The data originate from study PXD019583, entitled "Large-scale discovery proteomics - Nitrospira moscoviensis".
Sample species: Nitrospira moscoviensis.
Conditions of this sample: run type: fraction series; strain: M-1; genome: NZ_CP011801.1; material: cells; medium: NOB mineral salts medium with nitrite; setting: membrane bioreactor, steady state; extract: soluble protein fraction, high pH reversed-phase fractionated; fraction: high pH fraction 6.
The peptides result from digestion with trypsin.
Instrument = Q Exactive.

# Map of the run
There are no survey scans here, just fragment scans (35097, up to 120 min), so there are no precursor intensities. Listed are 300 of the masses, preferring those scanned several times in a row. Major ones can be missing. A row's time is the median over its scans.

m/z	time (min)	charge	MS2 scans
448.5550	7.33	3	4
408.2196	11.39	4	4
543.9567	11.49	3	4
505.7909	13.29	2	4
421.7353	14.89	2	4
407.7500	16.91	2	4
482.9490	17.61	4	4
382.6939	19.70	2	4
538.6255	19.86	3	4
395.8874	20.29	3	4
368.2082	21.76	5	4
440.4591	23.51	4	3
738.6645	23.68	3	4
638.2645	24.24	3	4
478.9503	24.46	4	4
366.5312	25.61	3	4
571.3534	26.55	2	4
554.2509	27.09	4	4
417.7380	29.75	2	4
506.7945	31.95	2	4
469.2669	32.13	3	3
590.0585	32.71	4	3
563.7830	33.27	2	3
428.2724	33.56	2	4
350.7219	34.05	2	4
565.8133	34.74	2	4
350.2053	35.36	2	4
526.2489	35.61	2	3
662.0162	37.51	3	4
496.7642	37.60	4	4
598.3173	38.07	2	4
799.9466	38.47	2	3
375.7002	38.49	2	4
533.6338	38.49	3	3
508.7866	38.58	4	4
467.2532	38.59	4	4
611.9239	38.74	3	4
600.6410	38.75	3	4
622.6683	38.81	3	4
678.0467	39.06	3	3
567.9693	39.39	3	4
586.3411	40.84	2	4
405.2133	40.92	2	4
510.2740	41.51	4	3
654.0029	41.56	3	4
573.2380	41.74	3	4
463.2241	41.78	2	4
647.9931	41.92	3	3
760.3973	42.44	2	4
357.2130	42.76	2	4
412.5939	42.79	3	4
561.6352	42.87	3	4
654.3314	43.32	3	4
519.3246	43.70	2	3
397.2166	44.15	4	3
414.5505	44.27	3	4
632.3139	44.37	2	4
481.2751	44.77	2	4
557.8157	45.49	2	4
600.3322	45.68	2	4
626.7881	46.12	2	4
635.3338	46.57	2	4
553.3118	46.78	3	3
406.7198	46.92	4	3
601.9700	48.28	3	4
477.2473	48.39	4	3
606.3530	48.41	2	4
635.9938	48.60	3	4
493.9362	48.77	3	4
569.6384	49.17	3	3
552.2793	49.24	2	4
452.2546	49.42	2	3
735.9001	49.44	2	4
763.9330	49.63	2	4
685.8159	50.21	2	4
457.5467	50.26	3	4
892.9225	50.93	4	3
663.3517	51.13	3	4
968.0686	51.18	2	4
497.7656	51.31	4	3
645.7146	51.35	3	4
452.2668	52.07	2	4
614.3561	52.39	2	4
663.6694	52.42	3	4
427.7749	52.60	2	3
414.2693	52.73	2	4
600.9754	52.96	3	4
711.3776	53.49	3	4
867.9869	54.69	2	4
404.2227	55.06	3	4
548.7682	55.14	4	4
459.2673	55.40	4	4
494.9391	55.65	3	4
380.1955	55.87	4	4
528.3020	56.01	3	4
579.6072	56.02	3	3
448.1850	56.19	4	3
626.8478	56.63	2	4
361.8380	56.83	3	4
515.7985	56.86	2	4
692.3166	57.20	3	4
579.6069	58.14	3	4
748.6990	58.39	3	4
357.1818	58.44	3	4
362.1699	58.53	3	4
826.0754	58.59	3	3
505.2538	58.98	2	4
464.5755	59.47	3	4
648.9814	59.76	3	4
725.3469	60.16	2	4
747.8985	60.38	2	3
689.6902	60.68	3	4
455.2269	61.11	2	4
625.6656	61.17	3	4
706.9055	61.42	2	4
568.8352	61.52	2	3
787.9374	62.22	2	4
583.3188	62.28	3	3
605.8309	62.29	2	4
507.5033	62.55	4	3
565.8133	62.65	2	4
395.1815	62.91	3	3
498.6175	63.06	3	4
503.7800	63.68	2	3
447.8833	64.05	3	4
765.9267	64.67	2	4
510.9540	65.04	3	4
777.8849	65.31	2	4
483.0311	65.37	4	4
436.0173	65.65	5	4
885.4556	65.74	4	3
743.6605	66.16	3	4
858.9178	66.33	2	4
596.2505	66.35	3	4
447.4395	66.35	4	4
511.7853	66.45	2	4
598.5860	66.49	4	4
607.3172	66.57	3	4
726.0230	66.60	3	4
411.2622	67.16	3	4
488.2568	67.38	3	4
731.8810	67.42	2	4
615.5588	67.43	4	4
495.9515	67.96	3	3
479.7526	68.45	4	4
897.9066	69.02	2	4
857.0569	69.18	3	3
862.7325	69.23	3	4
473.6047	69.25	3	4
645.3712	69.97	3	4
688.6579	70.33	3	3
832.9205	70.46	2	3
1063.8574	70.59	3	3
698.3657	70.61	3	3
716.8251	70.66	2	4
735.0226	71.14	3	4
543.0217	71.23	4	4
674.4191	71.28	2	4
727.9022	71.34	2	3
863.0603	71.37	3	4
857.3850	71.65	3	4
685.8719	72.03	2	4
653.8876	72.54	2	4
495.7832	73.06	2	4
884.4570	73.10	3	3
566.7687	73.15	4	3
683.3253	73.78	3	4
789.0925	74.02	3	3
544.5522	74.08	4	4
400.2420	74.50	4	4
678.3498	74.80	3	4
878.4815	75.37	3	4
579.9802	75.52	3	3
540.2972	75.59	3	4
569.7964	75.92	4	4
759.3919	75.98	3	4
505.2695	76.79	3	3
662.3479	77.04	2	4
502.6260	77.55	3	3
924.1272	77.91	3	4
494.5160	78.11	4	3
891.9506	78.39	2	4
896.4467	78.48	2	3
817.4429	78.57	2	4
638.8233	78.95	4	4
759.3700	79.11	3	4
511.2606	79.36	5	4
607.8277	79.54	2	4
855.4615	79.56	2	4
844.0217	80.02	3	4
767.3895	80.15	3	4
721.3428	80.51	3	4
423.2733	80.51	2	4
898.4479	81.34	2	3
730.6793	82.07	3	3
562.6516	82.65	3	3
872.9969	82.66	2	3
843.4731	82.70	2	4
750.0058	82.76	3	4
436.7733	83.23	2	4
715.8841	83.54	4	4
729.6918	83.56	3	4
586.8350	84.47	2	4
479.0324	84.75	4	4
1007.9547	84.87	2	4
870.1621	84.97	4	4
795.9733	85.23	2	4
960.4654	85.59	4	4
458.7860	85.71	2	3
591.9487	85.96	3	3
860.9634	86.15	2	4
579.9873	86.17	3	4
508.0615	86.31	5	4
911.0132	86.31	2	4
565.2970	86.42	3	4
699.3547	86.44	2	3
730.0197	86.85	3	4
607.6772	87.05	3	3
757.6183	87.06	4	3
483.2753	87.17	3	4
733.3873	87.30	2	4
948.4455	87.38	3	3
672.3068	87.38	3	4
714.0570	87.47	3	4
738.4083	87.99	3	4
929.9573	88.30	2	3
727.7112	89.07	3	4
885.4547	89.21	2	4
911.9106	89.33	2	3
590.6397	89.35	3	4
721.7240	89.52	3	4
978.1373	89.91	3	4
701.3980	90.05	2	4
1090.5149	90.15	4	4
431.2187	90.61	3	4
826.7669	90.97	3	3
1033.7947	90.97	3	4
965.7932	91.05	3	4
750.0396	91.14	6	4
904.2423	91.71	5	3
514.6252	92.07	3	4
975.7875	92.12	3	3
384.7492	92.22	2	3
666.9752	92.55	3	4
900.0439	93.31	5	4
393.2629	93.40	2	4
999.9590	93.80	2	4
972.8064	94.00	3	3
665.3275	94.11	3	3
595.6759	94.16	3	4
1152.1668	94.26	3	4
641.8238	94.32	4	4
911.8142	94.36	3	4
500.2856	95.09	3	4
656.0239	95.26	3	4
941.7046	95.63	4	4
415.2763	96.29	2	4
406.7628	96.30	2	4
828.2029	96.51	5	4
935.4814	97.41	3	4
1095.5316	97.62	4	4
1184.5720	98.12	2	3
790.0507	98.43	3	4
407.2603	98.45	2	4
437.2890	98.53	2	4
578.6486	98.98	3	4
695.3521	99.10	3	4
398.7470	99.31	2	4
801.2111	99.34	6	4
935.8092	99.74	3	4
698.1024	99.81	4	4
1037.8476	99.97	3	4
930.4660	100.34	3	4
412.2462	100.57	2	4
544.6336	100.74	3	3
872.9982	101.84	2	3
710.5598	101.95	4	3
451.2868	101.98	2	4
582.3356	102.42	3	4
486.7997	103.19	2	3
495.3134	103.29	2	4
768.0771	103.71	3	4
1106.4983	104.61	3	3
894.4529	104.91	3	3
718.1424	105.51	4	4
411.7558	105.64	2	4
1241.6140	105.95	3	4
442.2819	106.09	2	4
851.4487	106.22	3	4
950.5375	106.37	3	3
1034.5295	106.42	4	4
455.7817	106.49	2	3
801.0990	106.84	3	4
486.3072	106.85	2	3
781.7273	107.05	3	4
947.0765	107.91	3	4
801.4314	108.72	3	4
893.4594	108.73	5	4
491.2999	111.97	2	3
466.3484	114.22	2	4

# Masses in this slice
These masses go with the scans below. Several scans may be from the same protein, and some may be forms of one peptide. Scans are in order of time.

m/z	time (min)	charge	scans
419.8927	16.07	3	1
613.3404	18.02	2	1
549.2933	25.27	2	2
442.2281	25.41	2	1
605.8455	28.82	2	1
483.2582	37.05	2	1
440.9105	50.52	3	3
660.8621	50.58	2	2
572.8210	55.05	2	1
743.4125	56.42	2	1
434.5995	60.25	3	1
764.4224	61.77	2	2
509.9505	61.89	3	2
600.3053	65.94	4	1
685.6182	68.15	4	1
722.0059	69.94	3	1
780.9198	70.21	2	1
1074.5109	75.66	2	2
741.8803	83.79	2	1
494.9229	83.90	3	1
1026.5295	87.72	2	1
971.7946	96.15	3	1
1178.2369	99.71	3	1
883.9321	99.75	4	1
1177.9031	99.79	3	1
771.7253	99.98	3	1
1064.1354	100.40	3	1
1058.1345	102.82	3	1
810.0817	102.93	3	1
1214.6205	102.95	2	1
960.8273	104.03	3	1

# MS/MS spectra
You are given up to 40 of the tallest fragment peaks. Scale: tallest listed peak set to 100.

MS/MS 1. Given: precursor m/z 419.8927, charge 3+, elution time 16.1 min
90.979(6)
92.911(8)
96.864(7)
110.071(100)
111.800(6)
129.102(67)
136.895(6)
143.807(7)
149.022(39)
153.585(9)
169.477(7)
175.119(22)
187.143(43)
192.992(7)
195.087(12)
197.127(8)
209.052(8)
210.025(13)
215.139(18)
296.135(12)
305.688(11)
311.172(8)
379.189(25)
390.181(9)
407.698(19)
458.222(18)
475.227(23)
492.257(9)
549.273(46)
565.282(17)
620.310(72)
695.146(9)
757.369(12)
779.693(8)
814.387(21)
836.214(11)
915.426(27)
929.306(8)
Fragment matches:
y1+: 175.119
y3+: 492.257
y4+: 549.273
y5+: 620.310
y6+: 757.369
y6++: 379.189
y7+: 814.387
y7++: 407.698
y8+: 915.426
y8++: 458.222
y10++: 565.282
y3-NH3+: 475.227
b6-NH3++: 311.172
TL-CO internal: 187.143
GH internal: 195.087
TL-H2O internal: 197.127
TL internal: 215.139
TGH internal: 296.135
immonium H: 110.071
Ranked matches:
1. KTLTGHAGW[Dioxidation]VR (prob. 0.85)

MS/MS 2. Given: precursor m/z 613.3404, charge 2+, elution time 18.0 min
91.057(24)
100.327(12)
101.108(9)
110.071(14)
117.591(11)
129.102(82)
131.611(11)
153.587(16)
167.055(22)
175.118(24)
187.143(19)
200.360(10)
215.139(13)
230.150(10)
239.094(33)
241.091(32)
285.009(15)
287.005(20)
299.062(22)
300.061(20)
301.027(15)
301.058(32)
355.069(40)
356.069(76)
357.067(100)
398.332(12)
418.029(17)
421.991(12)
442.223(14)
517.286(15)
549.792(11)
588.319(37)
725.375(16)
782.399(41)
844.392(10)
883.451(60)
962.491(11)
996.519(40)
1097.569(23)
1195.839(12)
Relative to scan 1, the neutral mass is about 31.99 Da lighter. Shared peaks include that scan's y1+. Shifted by that mass: scan 1's y4+ to 517.286, y5+ to 588.319, y6+ to 725.375, y7+ to 782.399, y8+ to 883.451.
Fragment matches:
y1+: 175.118
y4+: 517.286
y5+: 588.319
y6+: 725.375
y7+: 782.399
y8+: 883.451
y8++: 442.223
y9+: 996.519
y10+: 1097.569
b2+: 230.150
a1+: 101.108
immonium H: 110.071
Ranked matches:
1. KTLTGHAGWVR (prob. 0.99)

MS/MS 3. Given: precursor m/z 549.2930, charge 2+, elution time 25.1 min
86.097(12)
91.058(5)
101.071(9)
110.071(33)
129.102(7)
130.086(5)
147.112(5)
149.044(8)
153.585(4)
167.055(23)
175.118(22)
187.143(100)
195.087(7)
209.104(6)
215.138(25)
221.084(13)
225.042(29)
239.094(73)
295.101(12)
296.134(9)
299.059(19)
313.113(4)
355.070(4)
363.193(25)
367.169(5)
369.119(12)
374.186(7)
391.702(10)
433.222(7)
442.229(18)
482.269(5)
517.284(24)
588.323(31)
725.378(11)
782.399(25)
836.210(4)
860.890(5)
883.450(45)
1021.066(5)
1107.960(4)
Compared with scan 2, the neutral mass is about 128.09 Da lighter. Shared peaks include that scan's y1+, y4+, y5+, y6+, y7+, y8+ and y8++.
Fragment matches:
y1+: 175.118
y4+: 517.284
y5+: 588.323
y6+: 725.378
y6++: 363.193
y7+: 782.399
y7++: 391.702
y8+: 883.450
y8++: 442.229
b2+: 215.138
y8-H2O++: 433.222
a2+: 187.143
GH internal: 195.087
HA internal: 209.104
TGH internal: 296.134
TGHA internal: 367.169
immonium L/I: 86.097
immonium H: 110.071
Ranked matches:
1. TLTGHAGWVR (prob. 0.99)

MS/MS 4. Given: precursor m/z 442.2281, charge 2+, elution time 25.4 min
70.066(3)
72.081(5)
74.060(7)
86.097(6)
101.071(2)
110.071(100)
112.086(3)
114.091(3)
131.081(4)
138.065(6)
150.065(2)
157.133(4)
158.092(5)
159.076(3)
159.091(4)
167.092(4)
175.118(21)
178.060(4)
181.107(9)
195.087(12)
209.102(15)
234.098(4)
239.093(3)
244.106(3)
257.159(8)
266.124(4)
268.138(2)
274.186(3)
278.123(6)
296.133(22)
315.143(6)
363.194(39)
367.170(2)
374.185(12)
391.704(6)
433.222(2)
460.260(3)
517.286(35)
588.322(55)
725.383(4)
Relative to scan 3, the neutral mass is about 214.13 Da lighter. Shared peaks include that scan's y1+, y4+, y5+, y6+, y6++ and y7++.
Fragment matches:
y1+: 175.118
y2+: 274.186
y3+: 460.260
y4+: 517.286
y5+: 588.322
y6+: 725.383
y6++: 363.194
y7++: 391.704
b2+: 159.076
b3+: 296.133
b4+: 367.170
y1-NH3+: 158.092
y2-NH3+: 257.159
b3-H2O+: 278.123
a1+: 74.060
a2+: 131.081
a3+: 268.138
prec-H2O++: 433.222
GH-CO internal: 167.092
HA-CO internal: 181.107
GH internal: 195.087
HA internal: 209.102
GW internal: 244.106
GHA internal: 266.124
AGW internal: 315.143
immonium V: 72.081
immonium H: 110.071
immonium R-NH3: 112.086
immonium W: 159.091
Ranked matches:
1. TGHAGWVR (prob. 0.99)

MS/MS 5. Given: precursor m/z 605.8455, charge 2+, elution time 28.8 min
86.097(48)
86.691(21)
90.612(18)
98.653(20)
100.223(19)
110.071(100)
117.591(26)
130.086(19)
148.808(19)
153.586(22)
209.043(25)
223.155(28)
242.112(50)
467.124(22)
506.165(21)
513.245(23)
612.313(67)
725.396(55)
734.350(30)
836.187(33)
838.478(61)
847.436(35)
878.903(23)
Fragment matches:
y5+: 513.245
y6+: 612.313
y7+: 725.396
y8+: 838.478
b3-H2O+: 242.112
immonium L/I: 86.097
immonium H: 110.071
Ranked matches:
1. TTGLLIVGHGSR (prob. 0.90)

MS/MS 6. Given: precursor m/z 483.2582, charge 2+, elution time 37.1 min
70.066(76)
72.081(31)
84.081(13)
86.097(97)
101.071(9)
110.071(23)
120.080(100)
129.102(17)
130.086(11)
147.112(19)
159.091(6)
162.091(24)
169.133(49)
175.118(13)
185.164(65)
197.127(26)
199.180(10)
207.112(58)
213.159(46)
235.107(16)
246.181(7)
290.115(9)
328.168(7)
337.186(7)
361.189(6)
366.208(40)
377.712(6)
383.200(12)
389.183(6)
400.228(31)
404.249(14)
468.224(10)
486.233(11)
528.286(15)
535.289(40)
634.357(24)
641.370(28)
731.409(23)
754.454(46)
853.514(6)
Fragment matches:
y1+: 147.112
y2+: 246.181
y4+: 404.249
y5+: 535.289
y6+: 634.357
y7+: 731.409
y7++: 366.208
b2+: 235.107
y1-H2O+: 129.102
y1-NH3+: 130.086
a2+: 207.112
PV-CO internal: 169.133
PV internal: 197.127
MSA internal: 290.115
PVM internal: 328.168
VMSA internal: 389.183
PVMSA internal: 486.233
immonium P: 70.066
immonium V: 72.081
immonium K-NH3: 84.081
immonium F: 120.080
Ranked matches:
1. FSPVMSAVK (prob. 0.99)
Probable co-eluting peptide: IVILQPGAR, 2+, precursor 483.81. Ions: y1+ 175.118, b2+ 213.159, y4+ 400.228, y5+ 528.286, y6+ 641.370, y7+ 754.454

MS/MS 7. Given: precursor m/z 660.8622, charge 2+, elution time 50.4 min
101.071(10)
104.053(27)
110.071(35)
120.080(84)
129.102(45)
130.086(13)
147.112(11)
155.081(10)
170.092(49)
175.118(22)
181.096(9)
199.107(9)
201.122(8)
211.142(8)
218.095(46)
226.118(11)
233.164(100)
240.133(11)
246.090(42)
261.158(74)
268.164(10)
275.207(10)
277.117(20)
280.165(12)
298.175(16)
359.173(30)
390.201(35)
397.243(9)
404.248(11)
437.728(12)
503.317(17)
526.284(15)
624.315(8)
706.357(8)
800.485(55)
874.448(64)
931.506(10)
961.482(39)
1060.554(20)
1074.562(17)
Fragment matches:
y1+: 147.112
y2+: 275.207
y3+: 404.248
y4+: 503.317
y7+: 800.485
b2+: 261.158
b3+: 390.201
y1-H2O+: 129.102
y1-NH3+: 130.086
a2+: 233.164
PT-H2O internal: 181.096
PT internal: 199.107
TV internal: 201.122
FE internal: 277.117
PTV-H2O internal: 280.165
PTV internal: 298.175
PTVV internal: 397.243
PTVVE internal: 526.284
immonium M: 104.053
immonium F: 120.080
Ranked matches:
1. LFEMPTVVEKK (prob. 0.99)

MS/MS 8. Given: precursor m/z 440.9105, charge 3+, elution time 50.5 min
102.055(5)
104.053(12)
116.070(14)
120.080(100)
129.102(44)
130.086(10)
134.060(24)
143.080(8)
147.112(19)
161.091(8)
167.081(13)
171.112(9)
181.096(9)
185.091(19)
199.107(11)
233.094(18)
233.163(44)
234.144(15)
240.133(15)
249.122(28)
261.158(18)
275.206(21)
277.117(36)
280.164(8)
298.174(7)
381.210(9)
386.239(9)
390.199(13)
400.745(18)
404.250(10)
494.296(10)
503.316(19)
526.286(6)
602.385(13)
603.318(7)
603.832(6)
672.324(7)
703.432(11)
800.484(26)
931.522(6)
Same neutral mass as scan 7, in a different charge state and at about the same time. Recurring here: scan 7's b2+, b3+, y1+, y2+, y3+, y4+ and y7+.
Fragment matches:
y1+: 147.112
y2+: 275.206
y3+: 404.250
y4+: 503.316
y5+: 602.385
y6+: 703.432
y7+: 800.484
y7++: 400.745
y8+: 931.522
b2+: 261.158
b3+: 390.199
y1-H2O+: 129.102
y1-NH3+: 130.086
y3-H2O+: 386.239
a2+: 233.163
PT-CO internal: 171.112
PT-H2O internal: 181.096
PT internal: 199.107
FE-CO internal: 249.122
FE internal: 277.117
PTV-H2O internal: 280.164
PTV internal: 298.174
PTVVE internal: 526.286
immonium E: 102.055
immonium M: 104.053
immonium F: 120.080
Ranked matches:
1. LFEMPTVVEKK (prob. 0.99)

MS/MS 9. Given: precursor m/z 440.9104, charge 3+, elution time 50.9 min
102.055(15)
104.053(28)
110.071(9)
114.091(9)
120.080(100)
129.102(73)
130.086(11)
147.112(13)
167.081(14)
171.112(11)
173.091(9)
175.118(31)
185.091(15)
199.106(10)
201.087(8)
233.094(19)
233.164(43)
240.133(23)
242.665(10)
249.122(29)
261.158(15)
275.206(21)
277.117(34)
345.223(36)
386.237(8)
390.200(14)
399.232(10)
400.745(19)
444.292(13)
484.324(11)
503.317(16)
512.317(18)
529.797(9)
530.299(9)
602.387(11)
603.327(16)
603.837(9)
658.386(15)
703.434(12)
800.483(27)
Same precursor as scan 8 and at about the same time. Recurring here: scan 8's b3+, y1+, y2+, y4+, y5+, y6+, y7+ and y7++.
Fragment matches:
y1+: 147.112
y2+: 275.206
y4+: 503.317
y5+: 602.387
y6+: 703.434
y7+: 800.483
y7++: 400.745
b2+: 261.158
b3+: 390.200
y1-H2O+: 129.102
y1-NH3+: 130.086
y3-H2O+: 386.237
a2+: 233.164
PT-CO internal: 171.112
PT internal: 199.106
FE-CO internal: 249.122
FE internal: 277.117
immonium E: 102.055
immonium M: 104.053
immonium F: 120.080
Ranked matches:
1. LFEMPTVVEKK (prob. 0.99)
Probable co-eluting peptide: IRELMAEEKDVVGLR, 4+, precursor 440.24. Ions: y1+ 175.118, y3+ 345.223, b3+ 399.232, y4+ 444.292, b4+ 512.317, y6+ 658.386

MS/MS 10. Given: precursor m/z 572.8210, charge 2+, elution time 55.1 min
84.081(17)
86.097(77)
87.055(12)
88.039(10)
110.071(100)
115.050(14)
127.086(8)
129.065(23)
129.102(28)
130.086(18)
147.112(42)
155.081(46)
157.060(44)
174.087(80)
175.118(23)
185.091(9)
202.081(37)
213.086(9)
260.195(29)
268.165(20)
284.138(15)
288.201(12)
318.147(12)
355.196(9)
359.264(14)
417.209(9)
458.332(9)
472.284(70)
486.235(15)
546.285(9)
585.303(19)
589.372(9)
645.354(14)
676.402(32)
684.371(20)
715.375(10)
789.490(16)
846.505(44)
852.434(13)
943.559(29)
Fragment matches:
y1+: 147.112
y2+: 260.195
y3+: 359.264
y4+: 458.332
y5+: 589.372
y6+: 676.402
y7+: 789.490
y8+: 846.505
y9+: 943.559
y9++: 472.284
b2+: 202.081
y1-H2O+: 129.102
y1-NH3+: 130.086
a1+: 87.055
a2+: 174.087
PG-CO internal: 127.086
PG internal: 155.081
SP internal: 185.091
PGL internal: 268.165
SMV internal: 318.147
SPGL internal: 355.196
PGLSM internal: 486.235
PGLSMV internal: 585.303
immonium K-NH3: 84.081
immonium L/I: 86.097
Ranked matches:
1. NSPGLSMVVLK (prob. 0.99)

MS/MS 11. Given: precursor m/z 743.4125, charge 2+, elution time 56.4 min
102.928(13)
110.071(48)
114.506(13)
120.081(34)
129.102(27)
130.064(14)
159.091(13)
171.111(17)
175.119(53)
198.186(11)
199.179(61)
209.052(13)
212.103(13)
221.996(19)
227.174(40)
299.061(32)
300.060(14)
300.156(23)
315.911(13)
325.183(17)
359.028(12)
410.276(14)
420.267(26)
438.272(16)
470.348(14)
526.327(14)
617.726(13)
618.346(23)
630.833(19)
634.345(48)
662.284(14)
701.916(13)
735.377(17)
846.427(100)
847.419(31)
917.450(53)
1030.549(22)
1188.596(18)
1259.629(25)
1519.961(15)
Fragment matches:
y1+: 175.119
y6+: 634.345
y8+: 846.427
y10+: 1030.549
b2+: 227.174
b5-H2O+: 438.272
a2+: 199.179
Ranked matches:
1. LLAGTLAPDSGTLTR (prob. 0.90)

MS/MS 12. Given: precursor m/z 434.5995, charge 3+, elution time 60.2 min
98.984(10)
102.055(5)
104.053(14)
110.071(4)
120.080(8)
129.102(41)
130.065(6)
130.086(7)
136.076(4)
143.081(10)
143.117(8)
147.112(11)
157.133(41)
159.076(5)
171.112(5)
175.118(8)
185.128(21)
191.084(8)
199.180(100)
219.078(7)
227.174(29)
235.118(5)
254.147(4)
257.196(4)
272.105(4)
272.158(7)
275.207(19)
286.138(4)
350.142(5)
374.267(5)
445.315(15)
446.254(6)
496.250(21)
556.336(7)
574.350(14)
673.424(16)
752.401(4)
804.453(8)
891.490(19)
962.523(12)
Fragment matches:
y1+: 147.112
y2+: 275.207
y4+: 445.315
y5+: 574.350
y6+: 673.424
y7+: 804.453
y8+: 891.490
y8++: 446.254
y9+: 962.523
b2+: 227.174
y1-H2O+: 129.102
y1-NH3+: 130.086
y2-H2O+: 257.196
y5-H2O+: 556.336
a2+: 199.180
GI-CO internal: 143.117
LA-CO internal: 157.133
AS internal: 159.076
GI internal: 171.112
LA internal: 185.128
SM-CO internal: 191.084
SM internal: 219.078
LAS-H2O internal: 254.147
LAS internal: 272.158
VEG internal: 286.138
immonium E: 102.055
immonium M: 104.053
Ranked matches:
1. LILASMVEGIKK (prob. 0.99)

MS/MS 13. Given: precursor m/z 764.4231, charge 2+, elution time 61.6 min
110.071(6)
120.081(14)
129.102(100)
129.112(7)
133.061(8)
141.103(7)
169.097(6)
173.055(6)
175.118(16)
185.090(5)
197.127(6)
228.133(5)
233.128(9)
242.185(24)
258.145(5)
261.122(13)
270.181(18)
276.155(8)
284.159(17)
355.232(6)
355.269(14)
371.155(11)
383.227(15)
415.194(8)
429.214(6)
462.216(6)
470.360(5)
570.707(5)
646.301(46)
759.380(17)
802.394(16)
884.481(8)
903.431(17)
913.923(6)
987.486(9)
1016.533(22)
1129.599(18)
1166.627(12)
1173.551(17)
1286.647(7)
Fragment matches:
y2+: 276.155
y4+: 462.216
y6+: 646.301
y7+: 759.380
y9+: 987.486
y10+: 1173.551
y11+: 1286.647
b2+: 242.185
b3+: 355.269
y1-H2O+: 129.102
y2-H2O+: 258.145
PSGE internal: 371.155
WEV internal: 415.194
Ranked matches:
1. IKIWEVLPSGEEK (prob. 0.99)

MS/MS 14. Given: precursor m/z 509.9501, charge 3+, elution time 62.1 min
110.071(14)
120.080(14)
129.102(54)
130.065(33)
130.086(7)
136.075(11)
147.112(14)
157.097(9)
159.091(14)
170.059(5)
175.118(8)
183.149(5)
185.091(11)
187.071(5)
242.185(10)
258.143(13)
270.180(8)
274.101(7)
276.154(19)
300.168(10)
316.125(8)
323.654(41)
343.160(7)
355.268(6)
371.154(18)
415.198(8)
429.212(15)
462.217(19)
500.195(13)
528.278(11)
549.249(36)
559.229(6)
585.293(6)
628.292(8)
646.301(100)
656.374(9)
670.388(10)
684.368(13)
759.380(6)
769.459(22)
Same neutral mass as scan 13, at another charge. Shared peaks include that scan's b2+, b3+, y2+, y4+, y6+ and y7+.
Fragment matches:
y1+: 147.112
y2+: 276.154
y4+: 462.217
y5+: 549.249
y6+: 646.301
y6++: 323.654
y7+: 759.380
b2+: 242.185
b3+: 355.268
b5+: 670.388
b6+: 769.459
y1-H2O+: 129.102
y1-NH3+: 130.086
y2-H2O+: 258.143
y6-H2O+: 628.292
PS-CO internal: 157.097
PS internal: 185.091
GE internal: 187.071
SGE internal: 274.101
IW internal: 300.168
WE internal: 316.125
PSGE internal: 371.154
WEV internal: 415.198
IWE internal: 429.212
PSGEE internal: 500.195
IWEV internal: 528.278
immonium W: 159.091
Ranked matches:
1. IKIWEVLPSGEEK (prob. 0.99)

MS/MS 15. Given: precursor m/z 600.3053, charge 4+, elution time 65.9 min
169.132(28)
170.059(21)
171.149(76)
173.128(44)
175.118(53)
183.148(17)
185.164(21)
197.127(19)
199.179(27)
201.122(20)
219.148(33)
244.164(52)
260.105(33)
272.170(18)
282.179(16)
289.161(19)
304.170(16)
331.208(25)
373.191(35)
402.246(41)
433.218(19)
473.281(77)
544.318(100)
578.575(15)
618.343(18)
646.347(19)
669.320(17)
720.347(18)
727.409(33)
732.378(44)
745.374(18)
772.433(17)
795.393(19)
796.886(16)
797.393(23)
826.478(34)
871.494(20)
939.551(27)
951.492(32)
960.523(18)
Fragment matches:
y1+: 175.118
y2+: 289.161
y3+: 402.246
y4+: 473.281
y5+: 544.318
y9+: 960.523
b11++: 669.320
b14++: 796.886
b14++ M+1: 797.393
Ranked matches:
1. KAEDEWITQVHTPGYVAALNR (prob. 0.90)

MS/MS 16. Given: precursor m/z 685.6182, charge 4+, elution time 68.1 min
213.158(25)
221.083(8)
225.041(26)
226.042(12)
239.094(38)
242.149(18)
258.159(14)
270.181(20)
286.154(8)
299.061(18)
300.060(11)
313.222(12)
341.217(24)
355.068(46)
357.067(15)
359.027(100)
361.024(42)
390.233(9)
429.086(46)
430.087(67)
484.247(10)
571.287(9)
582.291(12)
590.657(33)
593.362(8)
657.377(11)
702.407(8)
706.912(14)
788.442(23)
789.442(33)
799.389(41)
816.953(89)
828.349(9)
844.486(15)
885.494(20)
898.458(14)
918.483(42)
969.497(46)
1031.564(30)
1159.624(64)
Fragment matches:
y8+: 844.486
y12++: 657.377
y13++: 706.912
y14++: 788.442
y15++: 816.953
y16+++: 590.657
b7+: 799.389
b8+: 898.458
b9+: 969.497
b11++: 582.291
Ranked matches:
1. TTRPDIDVAHGYVELARPSLSTALR picked at isotope +1 (prob. 0.90)

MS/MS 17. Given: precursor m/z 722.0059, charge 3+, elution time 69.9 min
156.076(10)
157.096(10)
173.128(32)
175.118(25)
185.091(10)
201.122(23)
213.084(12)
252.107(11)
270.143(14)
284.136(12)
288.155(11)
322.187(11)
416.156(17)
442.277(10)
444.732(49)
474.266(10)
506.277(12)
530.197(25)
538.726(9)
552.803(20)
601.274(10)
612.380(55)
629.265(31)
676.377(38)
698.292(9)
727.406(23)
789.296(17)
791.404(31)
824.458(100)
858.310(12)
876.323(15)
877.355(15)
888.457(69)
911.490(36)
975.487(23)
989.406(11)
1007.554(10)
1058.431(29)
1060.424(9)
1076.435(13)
Fragment matches:
y1+: 175.118
y4+: 506.277
y6+: 676.377
y7+: 791.404
y8+: 888.457
y8++: 444.732
y9+: 975.487
b3+: 416.156
b4+: 530.197
b5+: 629.265
b6+: 789.296
b7+: 876.323
b8+: 989.406
b9+: 1076.435
b9++: 538.726
y4-CH4SO+: 442.277
y6-CH4SO+: 612.380
y7-CH4SO+: 727.406
y8-CH4SO+: 824.458
y9-CH4SO+: 911.490
b7-H2O+: 858.310
b9-H2O+: 1058.431
a5+: 601.274
SP-CO internal: 157.096
SL-CO internal: 173.128
SP internal: 185.091
SL internal: 201.122
PD internal: 213.084
HN internal: 252.107
SLS-H2O internal: 270.143
SLS internal: 288.155
Ranked matches:
1. YDHNVC[Carbamidomethyl]SLSLSPDGLM[Oxidation]LAR (prob. 0.99)

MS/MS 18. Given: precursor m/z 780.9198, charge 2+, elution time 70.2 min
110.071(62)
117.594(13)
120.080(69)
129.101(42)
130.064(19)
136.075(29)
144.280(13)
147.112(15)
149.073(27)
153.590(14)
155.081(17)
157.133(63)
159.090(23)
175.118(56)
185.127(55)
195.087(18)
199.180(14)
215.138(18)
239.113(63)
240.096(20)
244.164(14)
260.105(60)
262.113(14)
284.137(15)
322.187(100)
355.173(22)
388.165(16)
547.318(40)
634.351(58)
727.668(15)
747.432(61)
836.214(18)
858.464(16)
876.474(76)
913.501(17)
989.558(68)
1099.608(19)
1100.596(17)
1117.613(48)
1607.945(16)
Fragment matches:
y1+: 175.118
y5+: 547.318
y6+: 634.351
y7+: 747.432
y8+: 876.474
y9+: 989.558
y10+: 1117.613
b2+: 185.127
y8-H2O+: 858.464
y10-H2O+: 1099.608
y10-NH3+: 1100.596
a2+: 157.133
TL internal: 215.138
MQ internal: 260.105
MQQ internal: 388.165
Ranked matches:
1. AIMQQLELSGTLTR (prob. 0.99)

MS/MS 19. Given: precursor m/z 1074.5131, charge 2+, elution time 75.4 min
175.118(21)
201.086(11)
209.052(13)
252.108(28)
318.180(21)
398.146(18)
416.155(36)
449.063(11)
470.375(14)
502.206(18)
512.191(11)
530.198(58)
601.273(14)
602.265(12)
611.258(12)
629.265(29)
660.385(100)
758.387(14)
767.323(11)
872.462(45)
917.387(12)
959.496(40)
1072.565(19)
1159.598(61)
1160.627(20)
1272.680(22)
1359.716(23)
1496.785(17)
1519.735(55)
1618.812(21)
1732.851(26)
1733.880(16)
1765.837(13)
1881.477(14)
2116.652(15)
Against scan 17, this peptide measures about 15.98 Da lighter. Recurring here: that scan's b3+, b4+, b5+ and y1+. Moved by the same mass: scan 17's y6+ to 660.385, y8+ to 872.462, y9+ to 959.496.
Fragment matches:
y1+: 175.118
y6+: 660.385
y8+: 872.462
y9+: 959.496
y10+: 1072.565
y11+: 1159.598
y12+: 1272.680
y13+: 1359.716
y14+: 1519.735
y15+: 1618.812
y16+: 1732.851
b3+: 416.155
b4+: 530.198
b5+: 629.265
y7-NH3+: 758.387
b3-H2O+: 398.146
b4-H2O+: 512.191
b5-H2O+: 611.258
HN internal: 252.108
Ranked matches:
1. YDHNVC[Carbamidomethyl]SLSLSPDGLMLAR (prob. 0.99)

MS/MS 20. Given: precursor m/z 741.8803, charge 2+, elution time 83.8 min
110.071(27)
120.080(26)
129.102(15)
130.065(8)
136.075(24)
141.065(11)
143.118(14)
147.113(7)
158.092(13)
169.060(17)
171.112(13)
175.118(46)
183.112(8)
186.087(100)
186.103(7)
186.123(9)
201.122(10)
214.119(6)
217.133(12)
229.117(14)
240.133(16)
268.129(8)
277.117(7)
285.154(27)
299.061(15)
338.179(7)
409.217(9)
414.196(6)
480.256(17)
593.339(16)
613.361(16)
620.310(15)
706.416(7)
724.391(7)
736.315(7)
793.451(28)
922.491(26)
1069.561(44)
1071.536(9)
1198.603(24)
Fragment matches:
y1+: 175.118
y2+: 338.179
y3+: 409.217
y4+: 480.256
y5+: 593.339
y6+: 706.416
y7+: 793.451
y8+: 922.491
y9+: 1069.561
y10+: 1198.603
b2+: 186.087
b3+: 285.154
b4+: 414.196
b2-NH3+: 169.060
b3-NH3+: 268.129
a2+: 158.092
SL-H2O internal: 183.112
NV-CO internal: 186.123
SL internal: 201.122
NV internal: 214.119
VE internal: 229.117
EF internal: 277.117
immonium F: 120.080
immonium Y: 136.075
Ranked matches:
1. ANVEFESLIAAYR (prob. 0.99)

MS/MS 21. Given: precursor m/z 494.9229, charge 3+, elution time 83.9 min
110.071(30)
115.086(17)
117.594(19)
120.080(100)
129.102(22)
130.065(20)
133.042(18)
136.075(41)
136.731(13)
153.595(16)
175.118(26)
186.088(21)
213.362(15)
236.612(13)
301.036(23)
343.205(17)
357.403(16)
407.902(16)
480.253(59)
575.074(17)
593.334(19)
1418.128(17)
The same neutral mass as scan 20, at another charge and at about the same time. The peaks in common include that scan's b2+, y1+, y4+ and y5+.
Fragment matches:
y1+: 175.118
y4+: 480.253
y5+: 593.334
b2+: 186.088
immonium F: 120.080
immonium Y: 136.075
Ranked matches:
1. ANVEFESLIAAYR (prob. 0.90)

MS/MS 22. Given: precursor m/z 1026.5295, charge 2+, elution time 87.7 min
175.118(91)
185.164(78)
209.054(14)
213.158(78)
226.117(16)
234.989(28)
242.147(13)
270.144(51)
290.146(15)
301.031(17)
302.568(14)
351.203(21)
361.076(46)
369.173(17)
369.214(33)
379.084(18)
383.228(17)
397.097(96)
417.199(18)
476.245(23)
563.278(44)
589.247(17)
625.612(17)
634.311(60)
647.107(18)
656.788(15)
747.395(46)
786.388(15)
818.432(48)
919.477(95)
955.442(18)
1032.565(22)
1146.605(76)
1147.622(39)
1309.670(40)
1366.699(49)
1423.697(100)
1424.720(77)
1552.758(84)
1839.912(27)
Fragment matches:
y1+: 175.118
y2+: 290.146
y4+: 476.245
y5+: 563.278
y6+: 634.311
y7+: 747.395
y8+: 818.432
y9+: 919.477
y10+: 1032.565
y11+: 1146.605
y12+: 1309.670
y13+: 1366.699
y14+: 1423.697
y15+: 1552.758
y18+: 1839.912
b2+: 213.158
b4-H2O+: 369.214
a2+: 185.164
SSLE internal: 417.199
Ranked matches:
1. LVSSLEGGYNLTALASSVDR (prob. 0.99)

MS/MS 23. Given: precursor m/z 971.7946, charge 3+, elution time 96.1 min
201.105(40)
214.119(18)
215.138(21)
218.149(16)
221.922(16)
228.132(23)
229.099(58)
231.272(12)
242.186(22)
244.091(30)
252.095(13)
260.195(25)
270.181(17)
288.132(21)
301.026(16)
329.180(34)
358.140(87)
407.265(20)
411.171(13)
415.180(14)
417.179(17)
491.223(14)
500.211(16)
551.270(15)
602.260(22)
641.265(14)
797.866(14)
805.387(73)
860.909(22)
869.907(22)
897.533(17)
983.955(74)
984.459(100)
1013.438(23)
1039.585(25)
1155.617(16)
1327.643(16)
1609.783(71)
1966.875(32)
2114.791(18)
Fragment matches:
y2+: 260.195
y3+: 407.265
y8+: 1039.585
y14+: 1609.783
y14++: 805.387
y15++: 869.907
y17+: 1966.875
y17++: 983.955
y2-H2O+: 242.186
y15-H2O++: 860.909
b7-H2O+: 602.260
GEG internal: 244.091
TIN internal: 329.180
PME internal: 358.140
y17++ M+1: 984.459
Ranked matches:
1. GAGEGFTINVPMEPGEGDDAYREIFLK picked at isotope +1 (prob. 0.60)

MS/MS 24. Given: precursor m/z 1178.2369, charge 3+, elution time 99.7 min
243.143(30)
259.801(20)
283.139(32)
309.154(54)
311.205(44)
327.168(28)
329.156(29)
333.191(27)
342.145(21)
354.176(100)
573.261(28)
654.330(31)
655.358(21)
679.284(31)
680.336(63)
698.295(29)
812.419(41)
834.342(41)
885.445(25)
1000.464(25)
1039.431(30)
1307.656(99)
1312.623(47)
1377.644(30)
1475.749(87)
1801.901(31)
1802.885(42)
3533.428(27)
Fragment matches:
y2+: 333.191
y6+: 885.445
y7+: 1000.464
y10+: 1307.656
y10++: 654.330
y12+: 1475.749
y16+: 1801.901
b6-H2O+: 679.284
b13-CH4SO+: 1312.623
QPG internal: 283.139
PPM[Oxidation] internal: 342.145
PGAQ internal: 354.176
Ranked matches:
1. PEHTMTPPM[Oxidation]PGAIPGAQPGTAPAPPIDFLEYWK picked at isotope +2 (prob. 0.45)

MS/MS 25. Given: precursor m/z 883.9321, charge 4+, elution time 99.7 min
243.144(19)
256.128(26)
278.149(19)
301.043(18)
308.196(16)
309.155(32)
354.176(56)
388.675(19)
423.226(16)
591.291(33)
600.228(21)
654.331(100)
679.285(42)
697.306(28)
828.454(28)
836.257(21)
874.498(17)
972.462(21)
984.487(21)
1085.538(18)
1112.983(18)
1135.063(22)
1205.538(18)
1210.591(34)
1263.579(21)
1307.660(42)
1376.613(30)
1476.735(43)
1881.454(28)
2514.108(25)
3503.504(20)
Fragment matches:
y9+: 1210.591
y10+: 1307.660
y10++: 654.331
b6+: 697.306
b13+: 1376.613
b6-H2O+: 679.285
b7-H2O++: 388.675
PGT internal: 256.128
PPI internal: 308.196
PGAQ internal: 354.176
Ranked matches:
1. PEHTMTPPM[Oxidation]PGAIPGAQPGTAPAPPIDFLEYWK picked at isotope +2 (prob. 0.50)
2. PEHTMTPPMP[Oxidation]GAIPGAQPGTAPAPPIDFLEYWK picked at isotope +2 (prob. 0.05)

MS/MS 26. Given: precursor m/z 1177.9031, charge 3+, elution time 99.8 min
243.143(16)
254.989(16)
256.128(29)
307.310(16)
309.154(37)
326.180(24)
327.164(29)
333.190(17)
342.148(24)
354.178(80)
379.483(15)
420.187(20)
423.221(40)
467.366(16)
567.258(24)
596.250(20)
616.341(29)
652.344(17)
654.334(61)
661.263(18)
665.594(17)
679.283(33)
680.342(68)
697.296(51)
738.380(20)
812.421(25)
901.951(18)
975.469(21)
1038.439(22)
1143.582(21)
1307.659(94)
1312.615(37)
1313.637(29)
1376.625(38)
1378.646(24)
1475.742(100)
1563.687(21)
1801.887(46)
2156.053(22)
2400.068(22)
Fragment matches:
y2+: 333.190
y5+: 738.380
y10+: 1307.659
y10++: 654.334
y12+: 1475.742
y16+: 1801.887
b5+: 596.250
b6+: 697.296
b9+: 1038.439
b13+: 1376.625
b6-H2O+: 679.283
PGT internal: 256.128
PGTA internal: 327.164
PPM[Oxidation] internal: 342.148
PGAQ internal: 354.178
PPID internal: 423.221
PPM[Oxidation]PGA internal: 567.258
Ranked matches:
1. PEHTMTPPM[Oxidation]PGAIPGAQPGTAPAPPIDFLEYWK picked at isotope +1 (prob. 0.80)
2. PEHTMTPPM[Oxidation]PGAIPGAQ[Deamidated]PGTAPAPPIDFLEYWK (prob. 0.10)

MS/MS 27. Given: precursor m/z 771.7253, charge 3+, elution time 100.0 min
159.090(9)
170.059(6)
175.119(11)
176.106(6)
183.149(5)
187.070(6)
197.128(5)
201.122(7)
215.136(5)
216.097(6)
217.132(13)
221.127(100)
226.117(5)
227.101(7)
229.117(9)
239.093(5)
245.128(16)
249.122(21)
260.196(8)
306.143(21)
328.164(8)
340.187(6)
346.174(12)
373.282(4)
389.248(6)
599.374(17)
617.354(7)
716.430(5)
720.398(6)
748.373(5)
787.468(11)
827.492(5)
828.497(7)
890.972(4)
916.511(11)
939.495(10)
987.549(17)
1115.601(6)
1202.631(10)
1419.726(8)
Fragment matches:
y2+: 260.196
y3+: 373.282
y5+: 599.374
y12+: 1419.726
y15++: 890.972
y16++: 939.495
b2+: 249.122
b3+: 306.143
y9-NH3+: 1115.601
a2+: 221.127
GE internal: 187.070
TL-H2O internal: 197.128
LS internal: 201.122
TL internal: 215.136
PF-CO internal: 217.132
EP internal: 227.101
PF internal: 245.128
PFT-H2O internal: 328.164
PEI internal: 340.187
PFT internal: 346.174
Ranked matches:
1. TFGEPFTLSEAEKEFPEILK picked at isotope +1 (prob. 0.90)

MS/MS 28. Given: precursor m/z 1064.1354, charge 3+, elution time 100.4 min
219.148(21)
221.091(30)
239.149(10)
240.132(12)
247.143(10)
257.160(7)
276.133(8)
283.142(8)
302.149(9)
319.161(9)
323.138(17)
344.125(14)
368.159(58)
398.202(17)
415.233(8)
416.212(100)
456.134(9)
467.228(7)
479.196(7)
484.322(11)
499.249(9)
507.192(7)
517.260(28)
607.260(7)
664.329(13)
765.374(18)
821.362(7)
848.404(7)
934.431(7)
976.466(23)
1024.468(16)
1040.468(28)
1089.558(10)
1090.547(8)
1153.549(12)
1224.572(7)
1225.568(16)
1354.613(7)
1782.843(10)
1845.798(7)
Fragment matches:
y3+: 319.161
y4+: 416.212
y5+: 517.260
y6+: 664.329
y7+: 765.374
y10+: 1040.468
y11+: 1153.549
y16+: 1845.798
b2+: 221.091
b3+: 368.159
b4+: 467.228
y4-H2O+: 398.202
y5-H2O+: 499.249
y10-CH4SO+: 976.466
y11-CH4SO+: 1089.558
FV-CO internal: 219.148
FV internal: 247.143
QK internal: 257.160
FQ internal: 276.133
PMD internal: 344.125
PMDY internal: 507.192
Ranked matches:
1. GYFVEDDGGFQKPMDYWIGAM[Oxidation]TFTPDGK picked at isotope +2 (prob. 0.85)

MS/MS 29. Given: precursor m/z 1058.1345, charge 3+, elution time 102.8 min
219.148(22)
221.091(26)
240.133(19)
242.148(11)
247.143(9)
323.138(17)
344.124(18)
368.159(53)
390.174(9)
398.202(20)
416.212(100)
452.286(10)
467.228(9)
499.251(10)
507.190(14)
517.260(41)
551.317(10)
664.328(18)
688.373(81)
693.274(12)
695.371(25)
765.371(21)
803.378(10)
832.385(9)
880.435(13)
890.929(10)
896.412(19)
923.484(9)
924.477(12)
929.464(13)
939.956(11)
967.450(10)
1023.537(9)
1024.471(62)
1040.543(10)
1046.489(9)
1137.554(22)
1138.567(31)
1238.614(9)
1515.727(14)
Fragment matches:
y4+: 416.212
y5+: 517.260
y6+: 664.328
y7+: 765.371
y8+: 896.412
y9+: 967.450
y10+: 1024.471
y11+: 1137.554
b2+: 221.091
b3+: 368.159
b4+: 467.228
y4-H2O+: 398.202
y5-H2O+: 499.251
FV-CO internal: 219.148
IGA internal: 242.148
FV internal: 247.143
PMD internal: 344.124
GGFQ internal: 390.174
PMDY internal: 507.190
y11+ M+1: 1138.567
Ranked matches:
1. GYFVEDDGGFQKPMDYWIGAMTFTPDGK (prob. 0.90)

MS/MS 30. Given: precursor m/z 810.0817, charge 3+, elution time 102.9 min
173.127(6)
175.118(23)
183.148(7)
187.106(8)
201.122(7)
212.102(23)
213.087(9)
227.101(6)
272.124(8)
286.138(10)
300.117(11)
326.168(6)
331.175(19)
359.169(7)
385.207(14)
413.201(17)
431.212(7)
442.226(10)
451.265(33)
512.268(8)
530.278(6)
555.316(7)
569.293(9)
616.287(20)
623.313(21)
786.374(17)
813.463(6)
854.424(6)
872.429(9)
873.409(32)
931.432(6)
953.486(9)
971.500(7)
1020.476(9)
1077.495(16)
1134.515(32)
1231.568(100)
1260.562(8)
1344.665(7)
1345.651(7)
Fragment matches:
y1+: 175.118
y3+: 451.265
y5+: 623.313
y6+: 786.374
y7+: 873.409
y8+: 1020.476
y9+: 1077.495
y10+: 1134.515
y11+: 1231.568
y11++: 616.287
y12+: 1344.665
b4+: 431.212
b5+: 530.278
b9+: 872.429
b10+: 971.500
b2-H2O+: 213.087
b3-H2O+: 300.117
b4-H2O+: 413.201
b5-H2O+: 512.268
b6-H2O+: 569.293
b9-H2O+: 854.424
b10-H2O+: 953.486
SL-CO internal: 173.127
SL internal: 201.122
PGG internal: 212.102
DGV internal: 272.124
GLD internal: 286.138
PGGF internal: 359.169
VGLD internal: 385.207
Ranked matches:
1. ETSLVGLDGVILPGGFSYGDYLR (prob. 0.99)

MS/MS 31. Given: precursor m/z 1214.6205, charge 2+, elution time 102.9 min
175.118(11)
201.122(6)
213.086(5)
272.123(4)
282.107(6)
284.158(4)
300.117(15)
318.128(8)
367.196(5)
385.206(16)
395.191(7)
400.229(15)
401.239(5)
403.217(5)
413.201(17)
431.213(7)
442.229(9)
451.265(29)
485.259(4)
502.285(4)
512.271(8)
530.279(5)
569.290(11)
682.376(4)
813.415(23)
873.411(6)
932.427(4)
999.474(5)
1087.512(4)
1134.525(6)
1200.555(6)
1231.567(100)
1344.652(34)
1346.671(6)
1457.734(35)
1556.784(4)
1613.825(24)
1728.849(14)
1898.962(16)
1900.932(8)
The same neutral mass as scan 30, at another charge and at about the same time. The peaks in common include that scan's b4+, b5+, y1+, y3+, y7+, y10+, y11+ and y12+.
Fragment matches:
y1+: 175.118
y3+: 451.265
y7+: 873.411
y10+: 1134.525
y11+: 1231.567
y12+: 1344.652
y13+: 1457.734
y15+: 1613.825
y16+: 1728.849
y18+: 1898.962
b3+: 318.128
b4+: 431.213
b5+: 530.279
b2-H2O+: 213.086
b3-H2O+: 300.117
b4-H2O+: 413.201
b5-H2O+: 512.271
b6-H2O+: 569.290
b7-H2O+: 682.376
a4+: 403.217
a5+: 502.285
SL internal: 201.122
DGV internal: 272.123
VGLD internal: 385.206
TSLV internal: 401.239
Ranked matches:
1. ETSLVGLDGVILPGGFSYGDYLR (prob. 0.99)

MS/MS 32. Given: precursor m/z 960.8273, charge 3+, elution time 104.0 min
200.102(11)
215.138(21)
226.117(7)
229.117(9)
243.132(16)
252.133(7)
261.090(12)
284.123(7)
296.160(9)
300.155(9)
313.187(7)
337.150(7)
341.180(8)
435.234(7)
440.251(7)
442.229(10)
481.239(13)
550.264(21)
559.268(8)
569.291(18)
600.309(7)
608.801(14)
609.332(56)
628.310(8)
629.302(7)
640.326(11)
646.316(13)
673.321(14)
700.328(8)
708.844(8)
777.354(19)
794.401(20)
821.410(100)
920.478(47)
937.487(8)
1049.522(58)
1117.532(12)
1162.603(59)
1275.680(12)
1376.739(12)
Fragment matches:
y5+: 609.332
y7+: 821.410
y8+: 920.478
y9+: 1049.522
y10+: 1162.603
y11+: 1275.680
y12+: 1376.739
b2+: 243.132
b4+: 442.229
b6+: 646.316
b3-H2O+: 296.160
b5-H2O+: 481.239
b6-H2O+: 628.310
a2+: 215.138
AQ internal: 200.102
VE internal: 229.117
PDA internal: 284.123
AVE internal: 300.155
IAQ internal: 313.187
PATA internal: 341.180
PATAV internal: 440.251
PATAVE internal: 569.291
Ranked matches:
1. EIAQGFM[Oxidation]PATAVEAATLLEVPDAYSIR picked at isotope +1 (prob. 0.70)
2. EIAQGFMP[Oxidation]ATAVEAATLLEVPDAYSIR picked at isotope +1 (prob. 0.20)

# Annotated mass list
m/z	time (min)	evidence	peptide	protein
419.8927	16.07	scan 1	KTLTGHAGW[Dioxidation]VR	Uncharacterized protein (A0A0K2GGD6)
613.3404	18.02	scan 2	KTLTGHAGWVR	Uncharacterized protein (A0A0K2GGD6)
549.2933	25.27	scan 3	TLTGHAGWVR	Uncharacterized protein (A0A0K2GGD6)
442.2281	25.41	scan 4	TGHAGWVR	Uncharacterized protein (A0A0K2GGD6)
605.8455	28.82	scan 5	TTGLLIVGHGSR	cbiX
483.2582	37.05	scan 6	FSPVMSAVK	purQ
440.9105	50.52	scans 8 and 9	LFEMPTVVEKK	Uncharacterized protein (A0A0K2GGD6)
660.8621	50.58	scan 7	LFEMPTVVEKK	Uncharacterized protein (A0A0K2GGD6)
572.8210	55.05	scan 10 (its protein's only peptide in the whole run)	NSPGLSMVVLK	PepSY domain-containing protein (A0A0K2GAZ8) (rests on one peptide)
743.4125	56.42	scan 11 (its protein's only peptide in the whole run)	LLAGTLAPDSGTLTR	ABC-type transport system, ATPase component (A0A0K2GHP9) (rests on one peptide)
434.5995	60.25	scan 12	LILASMVEGIKK	purQ
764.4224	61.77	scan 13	IKIWEVLPSGEEK	Uncharacterized protein (A0A0K2GGD6)
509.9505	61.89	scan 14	IKIWEVLPSGEEK	Uncharacterized protein (A0A0K2GGD6)
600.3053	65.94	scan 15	KAEDEWITQVHTPGYVAALNR	Histone deacetylase domain-containing protein (A0A0K2GGC5)
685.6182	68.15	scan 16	TTRPDIDVAHGYVELARPSLSTALR picked at isotope +1	cbiX
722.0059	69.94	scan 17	YDHNVC[Carbamidomethyl]SLSLSPDGLM[Oxidation]LAR	Uncharacterized protein (A0A0K2GGD6)
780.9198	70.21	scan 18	AIMQQLELSGTLTR	Histone deacetylase domain-containing protein (A0A0K2GGC5)
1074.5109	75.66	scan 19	YDHNVC[Carbamidomethyl]SLSLSPDGLMLAR	Uncharacterized protein (A0A0K2GGD6)
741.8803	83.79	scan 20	ANVEFESLIAAYR	cbiX
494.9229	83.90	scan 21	ANVEFESLIAAYR	cbiX
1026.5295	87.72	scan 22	LVSSLEGGYNLTALASSVDR	Histone deacetylase domain-containing protein (A0A0K2GGC5)
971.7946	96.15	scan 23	GAGEGFTINVPMEPGEGDDAYREIFLK picked at isotope +1 (uncertain)	Histone deacetylase domain-containing protein (A0A0K2GGC5), if the peptide is right
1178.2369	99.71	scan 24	PEHTMTPPM[Oxidation]PGAIPGAQPGTAPAPPIDFLEYWK picked at isotope +2 (only a guess)	Uncharacterized protein (A0A0K2GGD6), if the peptide is right
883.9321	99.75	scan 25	PEHTMTPPM[Oxidation]PGAIPGAQPGTAPAPPIDFLEYWK picked at isotope +2 (only a guess)	Uncharacterized protein (A0A0K2GGD6), if the peptide is right
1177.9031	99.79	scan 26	PEHTMTPPM[Oxidation]PGAIPGAQPGTAPAPPIDFLEYWK picked at isotope +1 (uncertain)	Uncharacterized protein (A0A0K2GGD6)
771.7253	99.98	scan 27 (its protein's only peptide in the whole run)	TFGEPFTLSEAEKEFPEILK picked at isotope +1	PepSY domain-containing protein (A0A0K2GAZ8) (rests on one peptide)
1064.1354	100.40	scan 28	GYFVEDDGGFQKPMDYWIGAM[Oxidation]TFTPDGK picked at isotope +2	Uncharacterized protein (A0A0K2GGD6)
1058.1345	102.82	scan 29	GYFVEDDGGFQKPMDYWIGAMTFTPDGK	Uncharacterized protein (A0A0K2GGD6)
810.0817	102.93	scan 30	ETSLVGLDGVILPGGFSYGDYLR	purQ
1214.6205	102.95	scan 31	ETSLVGLDGVILPGGFSYGDYLR	purQ
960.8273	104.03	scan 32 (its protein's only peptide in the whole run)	EIAQGFM[Oxidation]PATAVEAATLLEVPDAYSIR picked at isotope +1 (site uncertain)	PepSY domain-containing protein (A0A0K2GAZ8) (rests on one peptide)

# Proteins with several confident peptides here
- Scans 1, 2, 3, 4, 7, 8, 9, 13, 14, 17, 19, 26, 28 and 29: 8 peptides of Uncharacterized protein (NITMOv2_3628, A0A0K2GGD6). These scans cover residues 2-34, 131-149, 202-214, 233-260 and 273-293 of its 366 residues. Scans 24 and 25 may belong here too.
- Scans 5, 16, 20 and 21: 3 peptides of Sirohydrochlorin cobaltochelatase (cbiX, A0A0K2GAX3). These scans cover residues 2-13 and 17-54 of its 393 residues.
- Scans 6, 12, 30 and 31: 3 peptides of Phosphoribosylformylglycinamidine synthase subunit PurQ (purQ, A0A0K2G9V6). These scans cover residues 36-58, 65-73 and 219-230 of its 239 residues.
- Scans 10, 27 and 32: 3 peptides of PepSY domain-containing protein (NITMOv2_1615, A0A0K2GAZ8). These scans cover residues 46-65, 116-142 and 314-324 of its 481 residues.
- Scans 15, 18 and 22: 3 peptides of Histone deacetylase domain-containing protein (NITMOv2_3599, A0A0K2GGC5). These scans cover residues 30-43, 51-71 and 287-306 of its 314 residues. Scan 23 may belong here too.